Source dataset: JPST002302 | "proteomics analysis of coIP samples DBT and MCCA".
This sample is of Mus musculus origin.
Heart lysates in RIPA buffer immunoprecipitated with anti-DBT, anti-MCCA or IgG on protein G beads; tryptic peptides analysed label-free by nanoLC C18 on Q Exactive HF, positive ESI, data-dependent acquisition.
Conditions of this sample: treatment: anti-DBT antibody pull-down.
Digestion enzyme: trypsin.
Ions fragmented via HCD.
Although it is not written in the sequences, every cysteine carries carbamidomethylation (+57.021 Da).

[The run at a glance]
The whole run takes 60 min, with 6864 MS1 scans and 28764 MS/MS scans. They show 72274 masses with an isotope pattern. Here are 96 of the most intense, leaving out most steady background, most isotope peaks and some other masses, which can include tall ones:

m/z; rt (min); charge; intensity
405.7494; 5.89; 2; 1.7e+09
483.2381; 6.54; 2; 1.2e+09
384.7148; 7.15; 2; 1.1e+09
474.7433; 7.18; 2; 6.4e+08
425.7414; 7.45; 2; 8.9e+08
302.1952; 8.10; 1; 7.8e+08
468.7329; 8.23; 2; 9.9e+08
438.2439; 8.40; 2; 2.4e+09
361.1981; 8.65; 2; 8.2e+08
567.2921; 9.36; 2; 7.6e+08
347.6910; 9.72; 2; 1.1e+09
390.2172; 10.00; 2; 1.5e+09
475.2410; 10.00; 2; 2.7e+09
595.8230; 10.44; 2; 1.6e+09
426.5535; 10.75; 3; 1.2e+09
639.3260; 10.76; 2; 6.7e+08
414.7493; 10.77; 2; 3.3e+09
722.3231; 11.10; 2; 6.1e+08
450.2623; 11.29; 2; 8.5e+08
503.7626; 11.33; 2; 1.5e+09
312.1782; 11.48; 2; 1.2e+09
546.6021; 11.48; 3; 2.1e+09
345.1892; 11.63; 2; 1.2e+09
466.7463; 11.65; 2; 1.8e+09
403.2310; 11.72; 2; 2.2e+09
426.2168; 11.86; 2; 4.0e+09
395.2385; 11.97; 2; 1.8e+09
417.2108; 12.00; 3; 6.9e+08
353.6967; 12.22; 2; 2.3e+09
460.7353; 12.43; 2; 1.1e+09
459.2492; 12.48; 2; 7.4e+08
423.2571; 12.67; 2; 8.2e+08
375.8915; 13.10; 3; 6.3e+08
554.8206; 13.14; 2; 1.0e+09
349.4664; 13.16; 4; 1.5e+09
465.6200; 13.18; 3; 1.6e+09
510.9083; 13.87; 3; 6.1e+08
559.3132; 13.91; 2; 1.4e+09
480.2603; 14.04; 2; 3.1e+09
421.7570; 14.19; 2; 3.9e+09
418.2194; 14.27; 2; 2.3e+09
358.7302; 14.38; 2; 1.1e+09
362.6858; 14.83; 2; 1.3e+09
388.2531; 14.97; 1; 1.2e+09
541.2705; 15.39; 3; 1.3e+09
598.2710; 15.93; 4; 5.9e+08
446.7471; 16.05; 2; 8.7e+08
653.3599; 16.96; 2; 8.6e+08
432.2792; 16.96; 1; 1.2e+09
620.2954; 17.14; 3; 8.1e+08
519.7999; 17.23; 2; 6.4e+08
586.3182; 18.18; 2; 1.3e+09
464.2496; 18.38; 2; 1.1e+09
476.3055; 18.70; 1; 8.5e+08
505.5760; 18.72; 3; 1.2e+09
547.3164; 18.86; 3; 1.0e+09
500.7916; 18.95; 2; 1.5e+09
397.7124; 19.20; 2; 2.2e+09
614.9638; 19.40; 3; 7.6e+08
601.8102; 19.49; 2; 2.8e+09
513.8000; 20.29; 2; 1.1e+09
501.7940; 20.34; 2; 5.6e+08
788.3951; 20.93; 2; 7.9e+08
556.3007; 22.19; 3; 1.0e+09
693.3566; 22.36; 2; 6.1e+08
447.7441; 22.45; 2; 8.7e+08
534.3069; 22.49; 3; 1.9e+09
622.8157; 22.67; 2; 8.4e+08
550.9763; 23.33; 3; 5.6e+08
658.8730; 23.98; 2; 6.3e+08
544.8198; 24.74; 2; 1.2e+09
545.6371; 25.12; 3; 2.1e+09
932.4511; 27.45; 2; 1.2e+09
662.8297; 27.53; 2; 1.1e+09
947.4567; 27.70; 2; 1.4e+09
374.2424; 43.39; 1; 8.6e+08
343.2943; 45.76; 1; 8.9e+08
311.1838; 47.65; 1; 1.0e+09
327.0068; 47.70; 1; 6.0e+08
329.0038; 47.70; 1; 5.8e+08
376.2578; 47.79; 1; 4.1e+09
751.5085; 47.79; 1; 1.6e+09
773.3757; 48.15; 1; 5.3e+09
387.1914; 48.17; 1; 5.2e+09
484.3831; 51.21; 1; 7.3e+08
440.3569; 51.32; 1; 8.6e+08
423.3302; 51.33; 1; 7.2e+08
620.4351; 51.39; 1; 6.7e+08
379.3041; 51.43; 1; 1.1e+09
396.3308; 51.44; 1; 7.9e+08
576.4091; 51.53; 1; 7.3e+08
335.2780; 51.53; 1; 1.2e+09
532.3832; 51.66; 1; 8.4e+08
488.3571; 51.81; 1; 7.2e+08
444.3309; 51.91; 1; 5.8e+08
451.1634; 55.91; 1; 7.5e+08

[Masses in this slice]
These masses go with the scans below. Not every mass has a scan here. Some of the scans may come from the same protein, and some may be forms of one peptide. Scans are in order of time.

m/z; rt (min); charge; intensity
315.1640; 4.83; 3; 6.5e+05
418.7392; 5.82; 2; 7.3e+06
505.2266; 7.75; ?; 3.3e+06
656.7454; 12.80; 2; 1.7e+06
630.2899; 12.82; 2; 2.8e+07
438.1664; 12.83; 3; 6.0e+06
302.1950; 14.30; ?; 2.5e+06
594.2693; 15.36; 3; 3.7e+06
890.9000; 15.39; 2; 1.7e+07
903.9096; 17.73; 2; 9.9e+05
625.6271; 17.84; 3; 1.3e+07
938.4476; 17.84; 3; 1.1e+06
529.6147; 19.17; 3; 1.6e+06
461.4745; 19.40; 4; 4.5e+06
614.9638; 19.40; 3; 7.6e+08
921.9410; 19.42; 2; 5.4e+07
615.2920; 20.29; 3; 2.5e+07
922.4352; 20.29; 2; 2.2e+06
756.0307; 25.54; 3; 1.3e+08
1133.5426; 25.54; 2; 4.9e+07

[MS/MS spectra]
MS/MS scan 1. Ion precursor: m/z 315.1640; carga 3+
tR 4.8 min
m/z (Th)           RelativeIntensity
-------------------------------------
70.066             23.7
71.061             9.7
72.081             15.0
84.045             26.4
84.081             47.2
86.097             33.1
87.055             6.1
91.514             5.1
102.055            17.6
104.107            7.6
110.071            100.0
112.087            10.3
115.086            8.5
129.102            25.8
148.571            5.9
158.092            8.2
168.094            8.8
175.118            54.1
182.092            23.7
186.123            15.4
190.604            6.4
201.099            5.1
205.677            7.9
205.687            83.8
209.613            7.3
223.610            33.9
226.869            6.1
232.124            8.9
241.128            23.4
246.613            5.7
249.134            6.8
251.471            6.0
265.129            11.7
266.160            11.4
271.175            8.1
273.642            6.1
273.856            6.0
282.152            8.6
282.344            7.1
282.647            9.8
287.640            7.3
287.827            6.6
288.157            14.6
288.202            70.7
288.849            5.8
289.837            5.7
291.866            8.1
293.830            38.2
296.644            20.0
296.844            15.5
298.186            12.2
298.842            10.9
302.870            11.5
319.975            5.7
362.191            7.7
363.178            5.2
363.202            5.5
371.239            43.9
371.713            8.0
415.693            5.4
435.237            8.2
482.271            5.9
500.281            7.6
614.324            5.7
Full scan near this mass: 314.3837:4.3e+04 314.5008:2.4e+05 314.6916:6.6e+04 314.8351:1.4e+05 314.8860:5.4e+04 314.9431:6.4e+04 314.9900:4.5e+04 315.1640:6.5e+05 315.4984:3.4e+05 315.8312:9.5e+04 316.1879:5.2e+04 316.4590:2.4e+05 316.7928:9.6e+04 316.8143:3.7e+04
Sequence: HKNEM(+15.99)LR (fairly high)
Ion assignments: imm(E-18) 84.05; imm(K-17) 84.08; imm(L/I) 86.10; imm(N) 87.06; imm(E) 102.06; imm(H) 110.07; imm(R-17) 112.09; y1-17 158.09; y1 175.12; b3-17(2+) 182.09; b3(2+) 190.60; b4-17(2+) 246.61; b2-17 249.13; b2 266.16; y2-17 271.18; y4(2+) 282.65; y2 288.20; precursor-64(3+) 293.83; b3-18 362.19; b3-17 363.18; y3-64 371.24; y3 435.24; y4-64 500.28; y5-64 614.32

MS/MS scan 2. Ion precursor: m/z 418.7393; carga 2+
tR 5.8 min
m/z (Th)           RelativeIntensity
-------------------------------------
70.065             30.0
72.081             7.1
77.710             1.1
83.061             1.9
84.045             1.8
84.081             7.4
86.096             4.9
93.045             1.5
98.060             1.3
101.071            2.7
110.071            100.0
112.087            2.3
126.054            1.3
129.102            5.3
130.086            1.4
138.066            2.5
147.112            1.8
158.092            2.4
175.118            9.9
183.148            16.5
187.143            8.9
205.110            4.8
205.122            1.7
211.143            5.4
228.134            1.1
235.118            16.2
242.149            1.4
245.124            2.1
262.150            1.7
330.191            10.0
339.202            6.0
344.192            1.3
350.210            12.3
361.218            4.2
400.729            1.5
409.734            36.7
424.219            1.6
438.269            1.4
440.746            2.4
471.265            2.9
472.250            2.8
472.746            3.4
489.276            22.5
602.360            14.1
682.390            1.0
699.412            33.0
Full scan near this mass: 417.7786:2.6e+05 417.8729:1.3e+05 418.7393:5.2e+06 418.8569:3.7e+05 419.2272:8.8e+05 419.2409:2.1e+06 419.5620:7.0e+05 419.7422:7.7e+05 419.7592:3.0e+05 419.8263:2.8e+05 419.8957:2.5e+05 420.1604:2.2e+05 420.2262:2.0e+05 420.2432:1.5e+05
Sequence: HPIQVSR (high)
Ion assignments: imm(P) 70.07; imm(V) 72.08; imm(Q-17) 84.05; imm(L/I) 86.10; imm(Q) 101.07; imm(H) 110.07; imm(R-17) 112.09; y1-17 158.09; y1 175.12; int(PI-28) 183.15; int(PI) 211.14; int(QV) 228.13; b2 235.12; int(IQ) 242.15; y2-17 245.12; y2 262.15; b3-18 330.19; int(PIQ) 339.20; y3-17 344.19; y6(2+) 350.21; y3 361.22; precursor-18(2+) 409.73; int(PIQV) 438.27; y4-18 471.27; y4-17 472.25; y4 489.28; y5 602.36; y6-17 682.39; y6 699.41

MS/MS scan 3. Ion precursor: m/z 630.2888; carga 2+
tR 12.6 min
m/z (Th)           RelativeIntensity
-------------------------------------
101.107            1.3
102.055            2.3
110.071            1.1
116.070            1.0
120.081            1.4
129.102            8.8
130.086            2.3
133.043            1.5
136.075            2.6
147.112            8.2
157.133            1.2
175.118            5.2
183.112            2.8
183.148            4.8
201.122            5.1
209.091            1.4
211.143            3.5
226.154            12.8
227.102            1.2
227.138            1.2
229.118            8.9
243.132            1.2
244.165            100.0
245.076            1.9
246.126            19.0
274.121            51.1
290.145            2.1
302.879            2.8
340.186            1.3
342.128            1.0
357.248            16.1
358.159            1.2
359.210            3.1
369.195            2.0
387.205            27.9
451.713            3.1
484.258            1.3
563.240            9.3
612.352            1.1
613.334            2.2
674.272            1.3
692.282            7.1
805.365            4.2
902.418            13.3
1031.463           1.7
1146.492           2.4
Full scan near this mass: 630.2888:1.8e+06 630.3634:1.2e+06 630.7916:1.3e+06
Sequence: IDEPLEGSEDR (high)
Ion assignments: imm(E) 102.06; y1 175.12; a2 201.12; b2 229.12; y2 290.15; b3 358.16; y8(2+) 451.71; y5 563.24; y6-18 674.27; y6 692.28; y7 805.37; y8 902.42; y9 1031.46; y10 1146.49

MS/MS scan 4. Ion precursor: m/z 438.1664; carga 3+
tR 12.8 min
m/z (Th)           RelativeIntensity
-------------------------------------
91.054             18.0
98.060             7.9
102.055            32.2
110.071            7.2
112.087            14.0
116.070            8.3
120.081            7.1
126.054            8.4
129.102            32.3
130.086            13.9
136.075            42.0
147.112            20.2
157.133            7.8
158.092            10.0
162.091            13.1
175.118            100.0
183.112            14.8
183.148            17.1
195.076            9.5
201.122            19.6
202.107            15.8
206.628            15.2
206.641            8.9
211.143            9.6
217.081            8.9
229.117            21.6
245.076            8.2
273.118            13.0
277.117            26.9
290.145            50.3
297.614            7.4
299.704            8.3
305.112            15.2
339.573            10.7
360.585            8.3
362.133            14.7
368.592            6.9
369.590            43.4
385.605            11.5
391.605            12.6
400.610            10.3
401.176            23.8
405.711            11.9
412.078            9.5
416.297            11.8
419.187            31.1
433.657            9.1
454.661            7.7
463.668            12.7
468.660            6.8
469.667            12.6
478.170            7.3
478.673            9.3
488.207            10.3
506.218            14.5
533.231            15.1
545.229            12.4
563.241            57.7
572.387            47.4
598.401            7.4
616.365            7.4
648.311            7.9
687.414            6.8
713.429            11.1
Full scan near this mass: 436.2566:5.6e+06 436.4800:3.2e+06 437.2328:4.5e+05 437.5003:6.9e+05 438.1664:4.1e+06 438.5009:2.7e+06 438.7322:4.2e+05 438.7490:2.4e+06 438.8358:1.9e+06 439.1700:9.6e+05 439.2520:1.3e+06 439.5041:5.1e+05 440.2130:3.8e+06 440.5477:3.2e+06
Against scan 3, this peptide measures about 52.91 Da heavier. Shared peaks include scan 3's b2, y1, y2 and y5.
Sequence: IDEPLEGSEDR with an iron(III) ion in place of three protons (+52.911 Da); the site is not settled (fairly high)
Ion assignments: imm(E) 102.06; imm(R-17) 112.09; y1-17 158.09; y1 175.12; a2 201.12; b2 229.12; y2-17 273.12; y2 290.15; y3-18 401.18; y3 419.19; y4-18 488.21; y4 506.22; y5-18 545.23; y5 563.24

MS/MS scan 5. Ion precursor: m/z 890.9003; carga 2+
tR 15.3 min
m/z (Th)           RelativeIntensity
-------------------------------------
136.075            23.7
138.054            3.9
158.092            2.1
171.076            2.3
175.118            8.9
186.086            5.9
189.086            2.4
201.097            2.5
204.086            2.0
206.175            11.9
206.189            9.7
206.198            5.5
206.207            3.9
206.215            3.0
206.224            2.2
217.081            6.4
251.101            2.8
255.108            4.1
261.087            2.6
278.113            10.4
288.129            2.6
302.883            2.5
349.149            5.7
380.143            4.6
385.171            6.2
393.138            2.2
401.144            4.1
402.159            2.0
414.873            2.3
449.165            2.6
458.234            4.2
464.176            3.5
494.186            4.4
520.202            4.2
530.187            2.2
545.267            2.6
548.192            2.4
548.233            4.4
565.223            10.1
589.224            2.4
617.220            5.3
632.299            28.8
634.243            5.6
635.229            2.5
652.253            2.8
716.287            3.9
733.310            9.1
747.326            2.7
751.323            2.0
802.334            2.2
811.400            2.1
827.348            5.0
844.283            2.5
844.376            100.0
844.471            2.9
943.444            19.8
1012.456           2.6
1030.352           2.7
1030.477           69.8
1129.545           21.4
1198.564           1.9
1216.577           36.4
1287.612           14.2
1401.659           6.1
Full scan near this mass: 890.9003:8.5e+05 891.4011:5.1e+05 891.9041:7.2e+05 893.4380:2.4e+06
Sequence: TDYNASVSVPDSSGPER (high)
Ion assignments: imm(Y) 136.08; y1-17 158.09; y1 175.12; int(NA) 186.09; a2 189.09; b2 217.08; int(YN) 278.11; int(YNA) 349.15; b3 380.14; int(DYN) 393.14; y4 458.23; int(DYNA) 464.18; b4 494.19; y5 545.27; b5-17 548.19; b5 565.22; y6 632.30; b6-18 634.24; b6-17 635.23; b6 652.25; b7-18 733.31; y7 747.33; b7 751.32; y8-17 827.35; y8 844.38; y9 943.44; y10 1030.48; y11 1129.55; y12-18 1198.56; y12 1216.58; y13 1287.61; y14 1401.66

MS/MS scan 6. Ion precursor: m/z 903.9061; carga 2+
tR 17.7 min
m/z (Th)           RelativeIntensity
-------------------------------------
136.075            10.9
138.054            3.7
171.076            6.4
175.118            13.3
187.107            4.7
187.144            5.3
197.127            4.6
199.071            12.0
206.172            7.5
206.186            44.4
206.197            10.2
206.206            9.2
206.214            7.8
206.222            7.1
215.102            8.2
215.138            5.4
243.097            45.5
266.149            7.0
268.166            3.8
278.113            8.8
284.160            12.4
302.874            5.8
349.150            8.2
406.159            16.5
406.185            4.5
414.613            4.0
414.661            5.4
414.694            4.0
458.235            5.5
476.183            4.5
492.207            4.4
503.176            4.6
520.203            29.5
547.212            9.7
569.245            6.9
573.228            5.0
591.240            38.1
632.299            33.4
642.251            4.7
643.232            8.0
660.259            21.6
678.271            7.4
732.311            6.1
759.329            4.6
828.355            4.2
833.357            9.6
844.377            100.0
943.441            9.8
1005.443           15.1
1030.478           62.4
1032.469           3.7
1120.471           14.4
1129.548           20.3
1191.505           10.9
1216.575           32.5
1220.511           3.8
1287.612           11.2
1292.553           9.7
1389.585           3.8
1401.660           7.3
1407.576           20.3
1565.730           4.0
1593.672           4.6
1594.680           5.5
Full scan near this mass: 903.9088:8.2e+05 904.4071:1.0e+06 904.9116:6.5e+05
Relative to scan 5, the neutral mass is about 26.01 Da heavier. Recurring here: that scan's y6, y8, y9, y10, y11, y12, y13 and y14. Moved by the same mass: that scan's b2 to 243.10, b3 to 406.16, b4 to 520.20, b5 to 591.24, b6 to 678.27.
Sequence: (+26.02)-TDYNASVSVPDSSGPER (fairly high)
Ion assignments: imm(Y) 136.08; y1 175.12; int(SV) 187.11; int(VP) 197.13; a2 215.10; b2 243.10; int(SVP-18) 266.15; int(YN) 278.11; int(SVP) 284.16; int(YNA) 349.15; b3 406.16; y4 458.24; a4 492.21; b4-17 503.18; b4 520.20; b5-18 573.23; b5 591.24; y6 632.30; b6-18 660.26; b6 678.27; b7-18 759.33; y8 844.38; y9 943.44; y10 1030.48; y11 1129.55; y12 1216.58; y13 1287.61; b14-17 1389.59; y14 1401.66

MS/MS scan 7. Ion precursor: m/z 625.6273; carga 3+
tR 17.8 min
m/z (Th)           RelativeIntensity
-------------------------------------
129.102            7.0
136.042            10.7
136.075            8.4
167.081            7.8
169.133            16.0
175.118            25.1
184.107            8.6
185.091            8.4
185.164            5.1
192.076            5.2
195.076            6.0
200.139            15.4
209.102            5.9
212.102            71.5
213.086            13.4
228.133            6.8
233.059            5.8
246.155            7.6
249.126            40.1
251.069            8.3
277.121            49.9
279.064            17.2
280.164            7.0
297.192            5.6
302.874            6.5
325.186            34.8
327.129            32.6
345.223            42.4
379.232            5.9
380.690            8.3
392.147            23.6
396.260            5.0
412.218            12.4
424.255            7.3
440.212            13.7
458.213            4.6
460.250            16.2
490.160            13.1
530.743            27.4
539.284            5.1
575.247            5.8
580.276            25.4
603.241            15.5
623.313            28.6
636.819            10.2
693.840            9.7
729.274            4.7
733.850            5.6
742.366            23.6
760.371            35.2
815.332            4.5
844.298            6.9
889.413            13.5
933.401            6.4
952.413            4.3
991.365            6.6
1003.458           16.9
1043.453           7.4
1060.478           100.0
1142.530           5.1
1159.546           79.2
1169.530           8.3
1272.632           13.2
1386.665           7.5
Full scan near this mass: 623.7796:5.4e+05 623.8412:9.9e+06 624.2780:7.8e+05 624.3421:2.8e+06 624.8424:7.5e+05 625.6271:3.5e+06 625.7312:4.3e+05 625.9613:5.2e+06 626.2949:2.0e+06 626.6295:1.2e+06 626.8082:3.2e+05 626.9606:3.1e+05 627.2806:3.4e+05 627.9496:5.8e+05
Sequence: IM(+31.99)DPNIVGNEHYDVAR (fairly high)
Ion assignments: imm(Y) 136.08; y1 175.12; int(PN-28) 184.11; int(DP-28) 185.09; int(NI-28) 200.14; int(PN) 212.10; int(DP) 213.09; int(NI) 228.13; y2 246.16; a2 249.13; int(M(+31.99)D-28) 251.07; b2 277.12; int(M(+31.99)D) 279.06; int(PNI) 325.19; int(DPN) 327.13; y3 345.22; y6(2+) 380.69; b3 392.15; int(PNIV) 424.26; int(DPNI) 440.21; y4 460.25; int(M(+31.99)DPN) 490.16; y9(2+) 530.74; a5 575.25; y10(2+) 580.28; b5 603.24; y5 623.31; y11(2+) 636.82; y12(2+) 693.84; y13-17(2+) 733.85; y13(2+) 742.37; y6 760.37; y7 889.41; y8 1003.46; y9-17 1043.45; y9 1060.48; y10 1159.55; y11 1272.63; y12 1386.67

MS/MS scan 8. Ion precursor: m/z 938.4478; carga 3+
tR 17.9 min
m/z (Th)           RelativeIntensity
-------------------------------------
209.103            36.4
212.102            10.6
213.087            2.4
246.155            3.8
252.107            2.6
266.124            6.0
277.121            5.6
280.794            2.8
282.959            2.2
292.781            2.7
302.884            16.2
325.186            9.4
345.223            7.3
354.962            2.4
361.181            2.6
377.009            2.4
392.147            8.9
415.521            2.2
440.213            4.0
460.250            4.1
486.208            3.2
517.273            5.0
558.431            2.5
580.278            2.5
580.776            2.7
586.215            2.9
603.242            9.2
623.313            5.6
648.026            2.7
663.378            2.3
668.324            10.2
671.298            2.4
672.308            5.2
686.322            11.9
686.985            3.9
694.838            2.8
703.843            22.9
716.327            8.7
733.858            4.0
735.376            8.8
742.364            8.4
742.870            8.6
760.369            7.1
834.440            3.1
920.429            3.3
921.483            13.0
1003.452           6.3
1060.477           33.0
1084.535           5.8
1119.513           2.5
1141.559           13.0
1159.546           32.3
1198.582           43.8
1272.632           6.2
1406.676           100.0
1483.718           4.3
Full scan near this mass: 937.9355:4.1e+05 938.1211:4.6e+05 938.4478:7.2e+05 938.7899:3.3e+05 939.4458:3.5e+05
Compared with scan 7, the neutral mass is about 938.46 Da heavier. The peaks in common include scan 7's y5, y6, y8, y9, y10, y10(2+), y11 and y13(2+).
Sequence: VDPLDSTSRIMDPNIVGNEHYDVAR (fairly high)
Ion assignments: y2 246.16; int(PNI) 325.19; y3 345.22; int(DPNI) 440.21; y4 460.25; y10(2+) 580.28; y10(2+)+i 580.78; y5 623.31; y13-17(2+) 733.86; y13(2+) 742.36; y13(2+)+i 742.87; y6 760.37; y8 1003.45; y9 1060.48; y10 1159.55; b11-17 1198.58; y11 1272.63; y13 1483.72

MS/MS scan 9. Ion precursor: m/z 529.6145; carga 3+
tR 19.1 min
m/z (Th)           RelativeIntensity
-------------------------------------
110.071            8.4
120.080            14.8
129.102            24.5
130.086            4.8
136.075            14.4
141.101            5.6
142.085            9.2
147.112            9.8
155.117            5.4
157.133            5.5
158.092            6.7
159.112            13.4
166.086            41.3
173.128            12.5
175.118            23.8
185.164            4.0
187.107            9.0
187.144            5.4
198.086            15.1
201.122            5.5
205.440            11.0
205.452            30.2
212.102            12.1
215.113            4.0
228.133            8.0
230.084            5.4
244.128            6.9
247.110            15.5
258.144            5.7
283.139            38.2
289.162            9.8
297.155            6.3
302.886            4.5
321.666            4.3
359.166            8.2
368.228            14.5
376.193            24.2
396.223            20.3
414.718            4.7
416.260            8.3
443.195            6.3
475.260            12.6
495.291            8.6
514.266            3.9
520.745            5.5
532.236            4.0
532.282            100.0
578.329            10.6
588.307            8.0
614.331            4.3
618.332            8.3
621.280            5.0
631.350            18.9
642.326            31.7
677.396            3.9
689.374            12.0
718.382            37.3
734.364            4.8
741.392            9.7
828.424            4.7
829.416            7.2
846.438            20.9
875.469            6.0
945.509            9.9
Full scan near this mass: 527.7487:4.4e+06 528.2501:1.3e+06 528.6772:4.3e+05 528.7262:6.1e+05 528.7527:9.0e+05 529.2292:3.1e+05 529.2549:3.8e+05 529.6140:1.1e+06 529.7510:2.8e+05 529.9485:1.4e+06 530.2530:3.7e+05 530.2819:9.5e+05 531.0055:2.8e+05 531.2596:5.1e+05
Sequence: VM(+15.99)PNAIVQSVGVSGGR (high)
Ion assignments: y1-17 158.09; int(SV-28) 159.11; y1 175.12; int(SV) 187.11; int(PN) 212.10; y2-17 215.11; int(VQ) 228.13; int(SVG) 244.13; b2 247.11; int(PNA) 283.14; y3 289.16; y4-17 359.17; y4 376.19; int(PNAI) 396.22; y9-18(2+) 414.72; y5 475.26; int(PNAIV) 495.29; y6-18 514.27; y6 532.28; b6-64 578.33; a6 614.33; y7 631.35; b6 642.33; b7-64 677.40; y8 718.38; b7 741.39; y9-18 828.42; y9-17 829.42; y9 846.44; y10 945.51

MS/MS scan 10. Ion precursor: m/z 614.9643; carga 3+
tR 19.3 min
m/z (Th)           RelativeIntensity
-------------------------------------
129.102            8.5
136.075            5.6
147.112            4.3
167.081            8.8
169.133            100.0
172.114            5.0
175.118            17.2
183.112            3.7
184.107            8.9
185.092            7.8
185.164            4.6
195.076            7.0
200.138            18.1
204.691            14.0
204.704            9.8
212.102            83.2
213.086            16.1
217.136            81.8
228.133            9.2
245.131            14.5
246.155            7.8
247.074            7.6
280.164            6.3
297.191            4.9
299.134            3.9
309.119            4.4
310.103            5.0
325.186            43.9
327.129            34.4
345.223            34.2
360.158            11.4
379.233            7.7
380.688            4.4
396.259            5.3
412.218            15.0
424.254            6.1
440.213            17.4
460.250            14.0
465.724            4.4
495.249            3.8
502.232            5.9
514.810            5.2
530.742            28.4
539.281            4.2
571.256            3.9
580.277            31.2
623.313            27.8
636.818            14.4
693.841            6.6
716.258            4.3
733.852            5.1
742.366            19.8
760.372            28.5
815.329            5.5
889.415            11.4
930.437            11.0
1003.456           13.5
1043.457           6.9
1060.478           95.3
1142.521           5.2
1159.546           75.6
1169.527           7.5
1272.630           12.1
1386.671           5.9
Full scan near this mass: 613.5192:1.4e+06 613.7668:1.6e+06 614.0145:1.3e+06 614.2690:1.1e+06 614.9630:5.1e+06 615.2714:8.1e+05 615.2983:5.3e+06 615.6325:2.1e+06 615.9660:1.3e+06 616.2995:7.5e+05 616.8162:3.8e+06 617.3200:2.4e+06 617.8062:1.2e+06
Against scan 7, this peptide measures about 31.99 Da lighter. Shared peaks include that scan's y9(2+), y10, y10(2+), y11, y11(2+), y12, y12(2+) and y13(2+). Moved by the same mass: scan 7's b2 to 245.13, b3 to 360.16, b5 to 571.26.
Sequence: IMDPNIVGNEHYDVAR (high)
Ion assignments: imm(Y) 136.08; y1 175.12; int(PN-28) 184.11; int(DP-28) 185.09; int(NI-28) 200.14; int(PN) 212.10; int(DP) 213.09; a2 217.14; int(NI) 228.13; b2 245.13; y2 246.16; int(MD) 247.07; int(PNI) 325.19; int(DPN) 327.13; y3 345.22; b3 360.16; y6(2+) 380.69; int(PNIV) 424.25; int(DPNI) 440.21; y4 460.25; y13(3+) 495.25; y8(2+) 502.23; y9(2+) 530.74; b5 571.26; y10(2+) 580.28; y5 623.31; y11(2+) 636.82; y12(2+) 693.84; y13-17(2+) 733.85; y13(2+) 742.37; y6 760.37; y7 889.42; y8 1003.46; y9-17 1043.46; y9 1060.48; y10-17 1142.52; y10 1159.55; y11 1272.63; y12 1386.67

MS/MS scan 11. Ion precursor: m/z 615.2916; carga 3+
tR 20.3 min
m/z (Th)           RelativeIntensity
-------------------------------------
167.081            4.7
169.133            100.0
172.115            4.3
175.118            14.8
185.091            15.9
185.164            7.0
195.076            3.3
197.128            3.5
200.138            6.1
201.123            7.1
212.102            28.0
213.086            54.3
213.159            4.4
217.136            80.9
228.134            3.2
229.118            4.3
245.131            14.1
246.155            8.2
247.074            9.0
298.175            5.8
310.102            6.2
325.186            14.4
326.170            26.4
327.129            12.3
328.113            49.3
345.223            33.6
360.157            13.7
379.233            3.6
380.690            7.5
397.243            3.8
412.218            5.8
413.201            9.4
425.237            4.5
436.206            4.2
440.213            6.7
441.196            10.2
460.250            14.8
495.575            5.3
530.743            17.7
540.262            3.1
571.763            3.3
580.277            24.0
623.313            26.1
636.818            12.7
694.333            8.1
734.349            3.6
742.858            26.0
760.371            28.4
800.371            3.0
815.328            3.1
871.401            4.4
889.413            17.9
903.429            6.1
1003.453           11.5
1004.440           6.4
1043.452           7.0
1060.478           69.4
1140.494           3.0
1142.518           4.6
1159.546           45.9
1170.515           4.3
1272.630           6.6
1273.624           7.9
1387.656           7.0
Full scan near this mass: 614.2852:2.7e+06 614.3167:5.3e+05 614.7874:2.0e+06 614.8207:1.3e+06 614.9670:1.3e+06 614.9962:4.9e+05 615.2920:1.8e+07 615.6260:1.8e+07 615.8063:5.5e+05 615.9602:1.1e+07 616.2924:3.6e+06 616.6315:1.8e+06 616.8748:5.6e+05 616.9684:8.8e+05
Compared with scan 10, this peptide measures about 0.98 Da heavier. The peaks in common include scan 10's y7, y8, y9, y9(2+), y10, y10(2+), y11 and y11(2+). Shifted by that mass, divided by the ion's charge: that scan's y12 to 1387.66, y12(2+) to 694.33, y13(2+) to 742.86, y13(3+) to 495.58.
Sequence: IMDPN(+0.98)IVGNEHYDVAR (high)
Ion assignments: y1 175.12; int(DP-28) 185.09; int(IV-28) 185.16; int(N(+0.98)I-28) 201.12; int(DP) 213.09; int(IV) 213.16; a2 217.14; int(N(+0.98)I) 229.12; b2 245.13; y2 246.16; int(MD) 247.07; int(PN(+0.98)I) 326.17; int(DPN(+0.98)) 328.11; y3 345.22; b3 360.16; y6(2+) 380.69; int(PN(+0.98)IV) 425.24; y7-18(2+) 436.21; int(DPN(+0.98)I) 441.20; y4 460.25; y13(3+) 495.58; y9(2+) 530.74; y10-17(2+) 571.76; y10(2+) 580.28; y5 623.31; y11(2+) 636.82; y12(2+) 694.33; y13-17(2+) 734.35; y13(2+) 742.86; y6 760.37; y14(2+) 800.37; y7-18 871.40; y7 889.41; y8 1003.45; y9-17 1043.45; y9 1060.48; y10-17 1142.52; y10 1159.55; y11 1272.63; y11+i 1273.62; y12 1387.66

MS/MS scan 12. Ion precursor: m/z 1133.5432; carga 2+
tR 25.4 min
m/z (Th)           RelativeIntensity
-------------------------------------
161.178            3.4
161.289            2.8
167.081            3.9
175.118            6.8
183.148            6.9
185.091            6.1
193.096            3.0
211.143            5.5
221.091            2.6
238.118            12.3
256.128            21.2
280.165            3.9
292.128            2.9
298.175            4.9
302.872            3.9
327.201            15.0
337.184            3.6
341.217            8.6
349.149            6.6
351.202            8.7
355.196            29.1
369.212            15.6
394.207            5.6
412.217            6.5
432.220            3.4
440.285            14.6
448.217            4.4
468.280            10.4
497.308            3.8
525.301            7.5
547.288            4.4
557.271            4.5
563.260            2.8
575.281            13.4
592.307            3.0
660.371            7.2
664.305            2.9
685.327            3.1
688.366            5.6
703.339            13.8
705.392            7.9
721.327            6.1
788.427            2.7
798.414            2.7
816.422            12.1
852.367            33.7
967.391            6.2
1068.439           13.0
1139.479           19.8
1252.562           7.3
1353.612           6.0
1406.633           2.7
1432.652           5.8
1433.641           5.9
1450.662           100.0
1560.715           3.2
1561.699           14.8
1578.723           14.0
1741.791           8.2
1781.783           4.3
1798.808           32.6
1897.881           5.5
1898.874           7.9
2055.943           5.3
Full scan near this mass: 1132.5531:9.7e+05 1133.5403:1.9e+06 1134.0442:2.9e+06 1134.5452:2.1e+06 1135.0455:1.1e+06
Sequence: IPSAVGYQPTLATDMGTMQER (high)
Ion assignments: int(PS-18) 167.08; y1 175.12; a2 183.15; int(PS) 185.09; int(GY-28) 193.10; b2 211.14; int(GY) 221.09; int(PSA-18) 238.12; int(PSA) 256.13; b3-18 280.17; int(YQ) 292.13; b3 298.18; a4 341.22; int(GYQ) 349.15; b4-18 351.20; int(PSAV) 355.20; b4 369.21; int(PSAVG) 412.22; y3 432.22; a5 440.29; int(VGYQ) 448.22; b5 468.28; a6 497.31; b6 525.30; y4 563.26; int(PSAVGY) 575.28; a7 660.37; y5 664.31; b7 688.37; y6 721.33; a8 788.43; b8-18 798.41; b8 816.42; y7 852.37; y8 967.39; y9 1068.44; y10 1139.48; y11 1252.56; y12 1353.61; y13-18 1432.65; y13-17 1433.64; y13 1450.66; y14-18 1560.72; y14-17 1561.70; y14 1578.72; y15 1741.79; y16-17 1781.78; y16 1798.81; y17 1897.88; y17+i 1898.87; y19 2055.94

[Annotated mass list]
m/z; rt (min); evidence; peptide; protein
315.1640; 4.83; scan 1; HKNEM(+15.99)LR; Atad3a
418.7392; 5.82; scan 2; HPIQVSR; Atad3a
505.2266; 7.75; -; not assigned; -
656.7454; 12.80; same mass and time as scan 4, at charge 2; IDEPLEGSEDR, carrying an iron(III) ion in place of three protons (+52.911 Da) at an undetermined site; Hnrnpk
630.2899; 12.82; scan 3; IDEPLEGSEDR; Hnrnpk
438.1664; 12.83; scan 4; IDEPLEGSEDR plus an iron(III) ion in place of three protons (+52.911 Da), site not determined; Hnrnpk
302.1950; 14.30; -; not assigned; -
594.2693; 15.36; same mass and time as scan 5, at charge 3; TDYNASVSVPDSSGPER; Hnrnpk
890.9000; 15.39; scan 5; TDYNASVSVPDSSGPER; Hnrnpk
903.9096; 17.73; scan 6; (+26.02)-TDYNASVSVPDSSGPER; Hnrnpk
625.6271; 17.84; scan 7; IM(+31.99)DPNIVGNEHYDVAR; Atp5f1b
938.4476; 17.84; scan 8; VDPLDSTSRIMDPNIVGNEHYDVAR; Atp5f1b
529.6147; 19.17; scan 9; VM(+15.99)PNAIVQSVGVSGGR; Aifm1
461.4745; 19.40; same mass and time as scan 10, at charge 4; IMDPNIVGNEHYDVAR; Atp5f1b
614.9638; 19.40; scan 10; IMDPNIVGNEHYDVAR; Atp5f1b
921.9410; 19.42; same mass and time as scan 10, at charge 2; IMDPNIVGNEHYDVAR; Atp5f1b
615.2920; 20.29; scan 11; IMDPN(+0.98)IVGNEHYDVAR; Atp5f1b
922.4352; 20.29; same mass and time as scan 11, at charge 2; IMDPN(+0.98)IVGNEHYDVAR; Atp5f1b
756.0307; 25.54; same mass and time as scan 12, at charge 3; IPSAVGYQPTLATDMGTMQER; Atp5f1b
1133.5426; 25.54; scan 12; IPSAVGYQPTLATDMGTMQER; Atp5f1b

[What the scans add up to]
- Scans 1 and 2: 2 peptides of ATPase family AAA domain-containing protein 3A (Atad3a, Q925I1). These scans cover residues 181-187 and 298-304 of its 591 residues.
- Scans 3, 4, 5 and 6: 2 peptides of Heterogeneous nuclear ribonucleoprotein K (Hnrnpk, P61979). These scans cover residues 70-86 and 423-433 of its 463 residues.
- Scans 7, 8, 10, 11 and 12: 3 peptides of ATP synthase F(1) complex catalytic subunit beta, mitochondrial (Atp5f1b, P56480). These scans cover residues 325-345 and 398-422 of its 529 residues.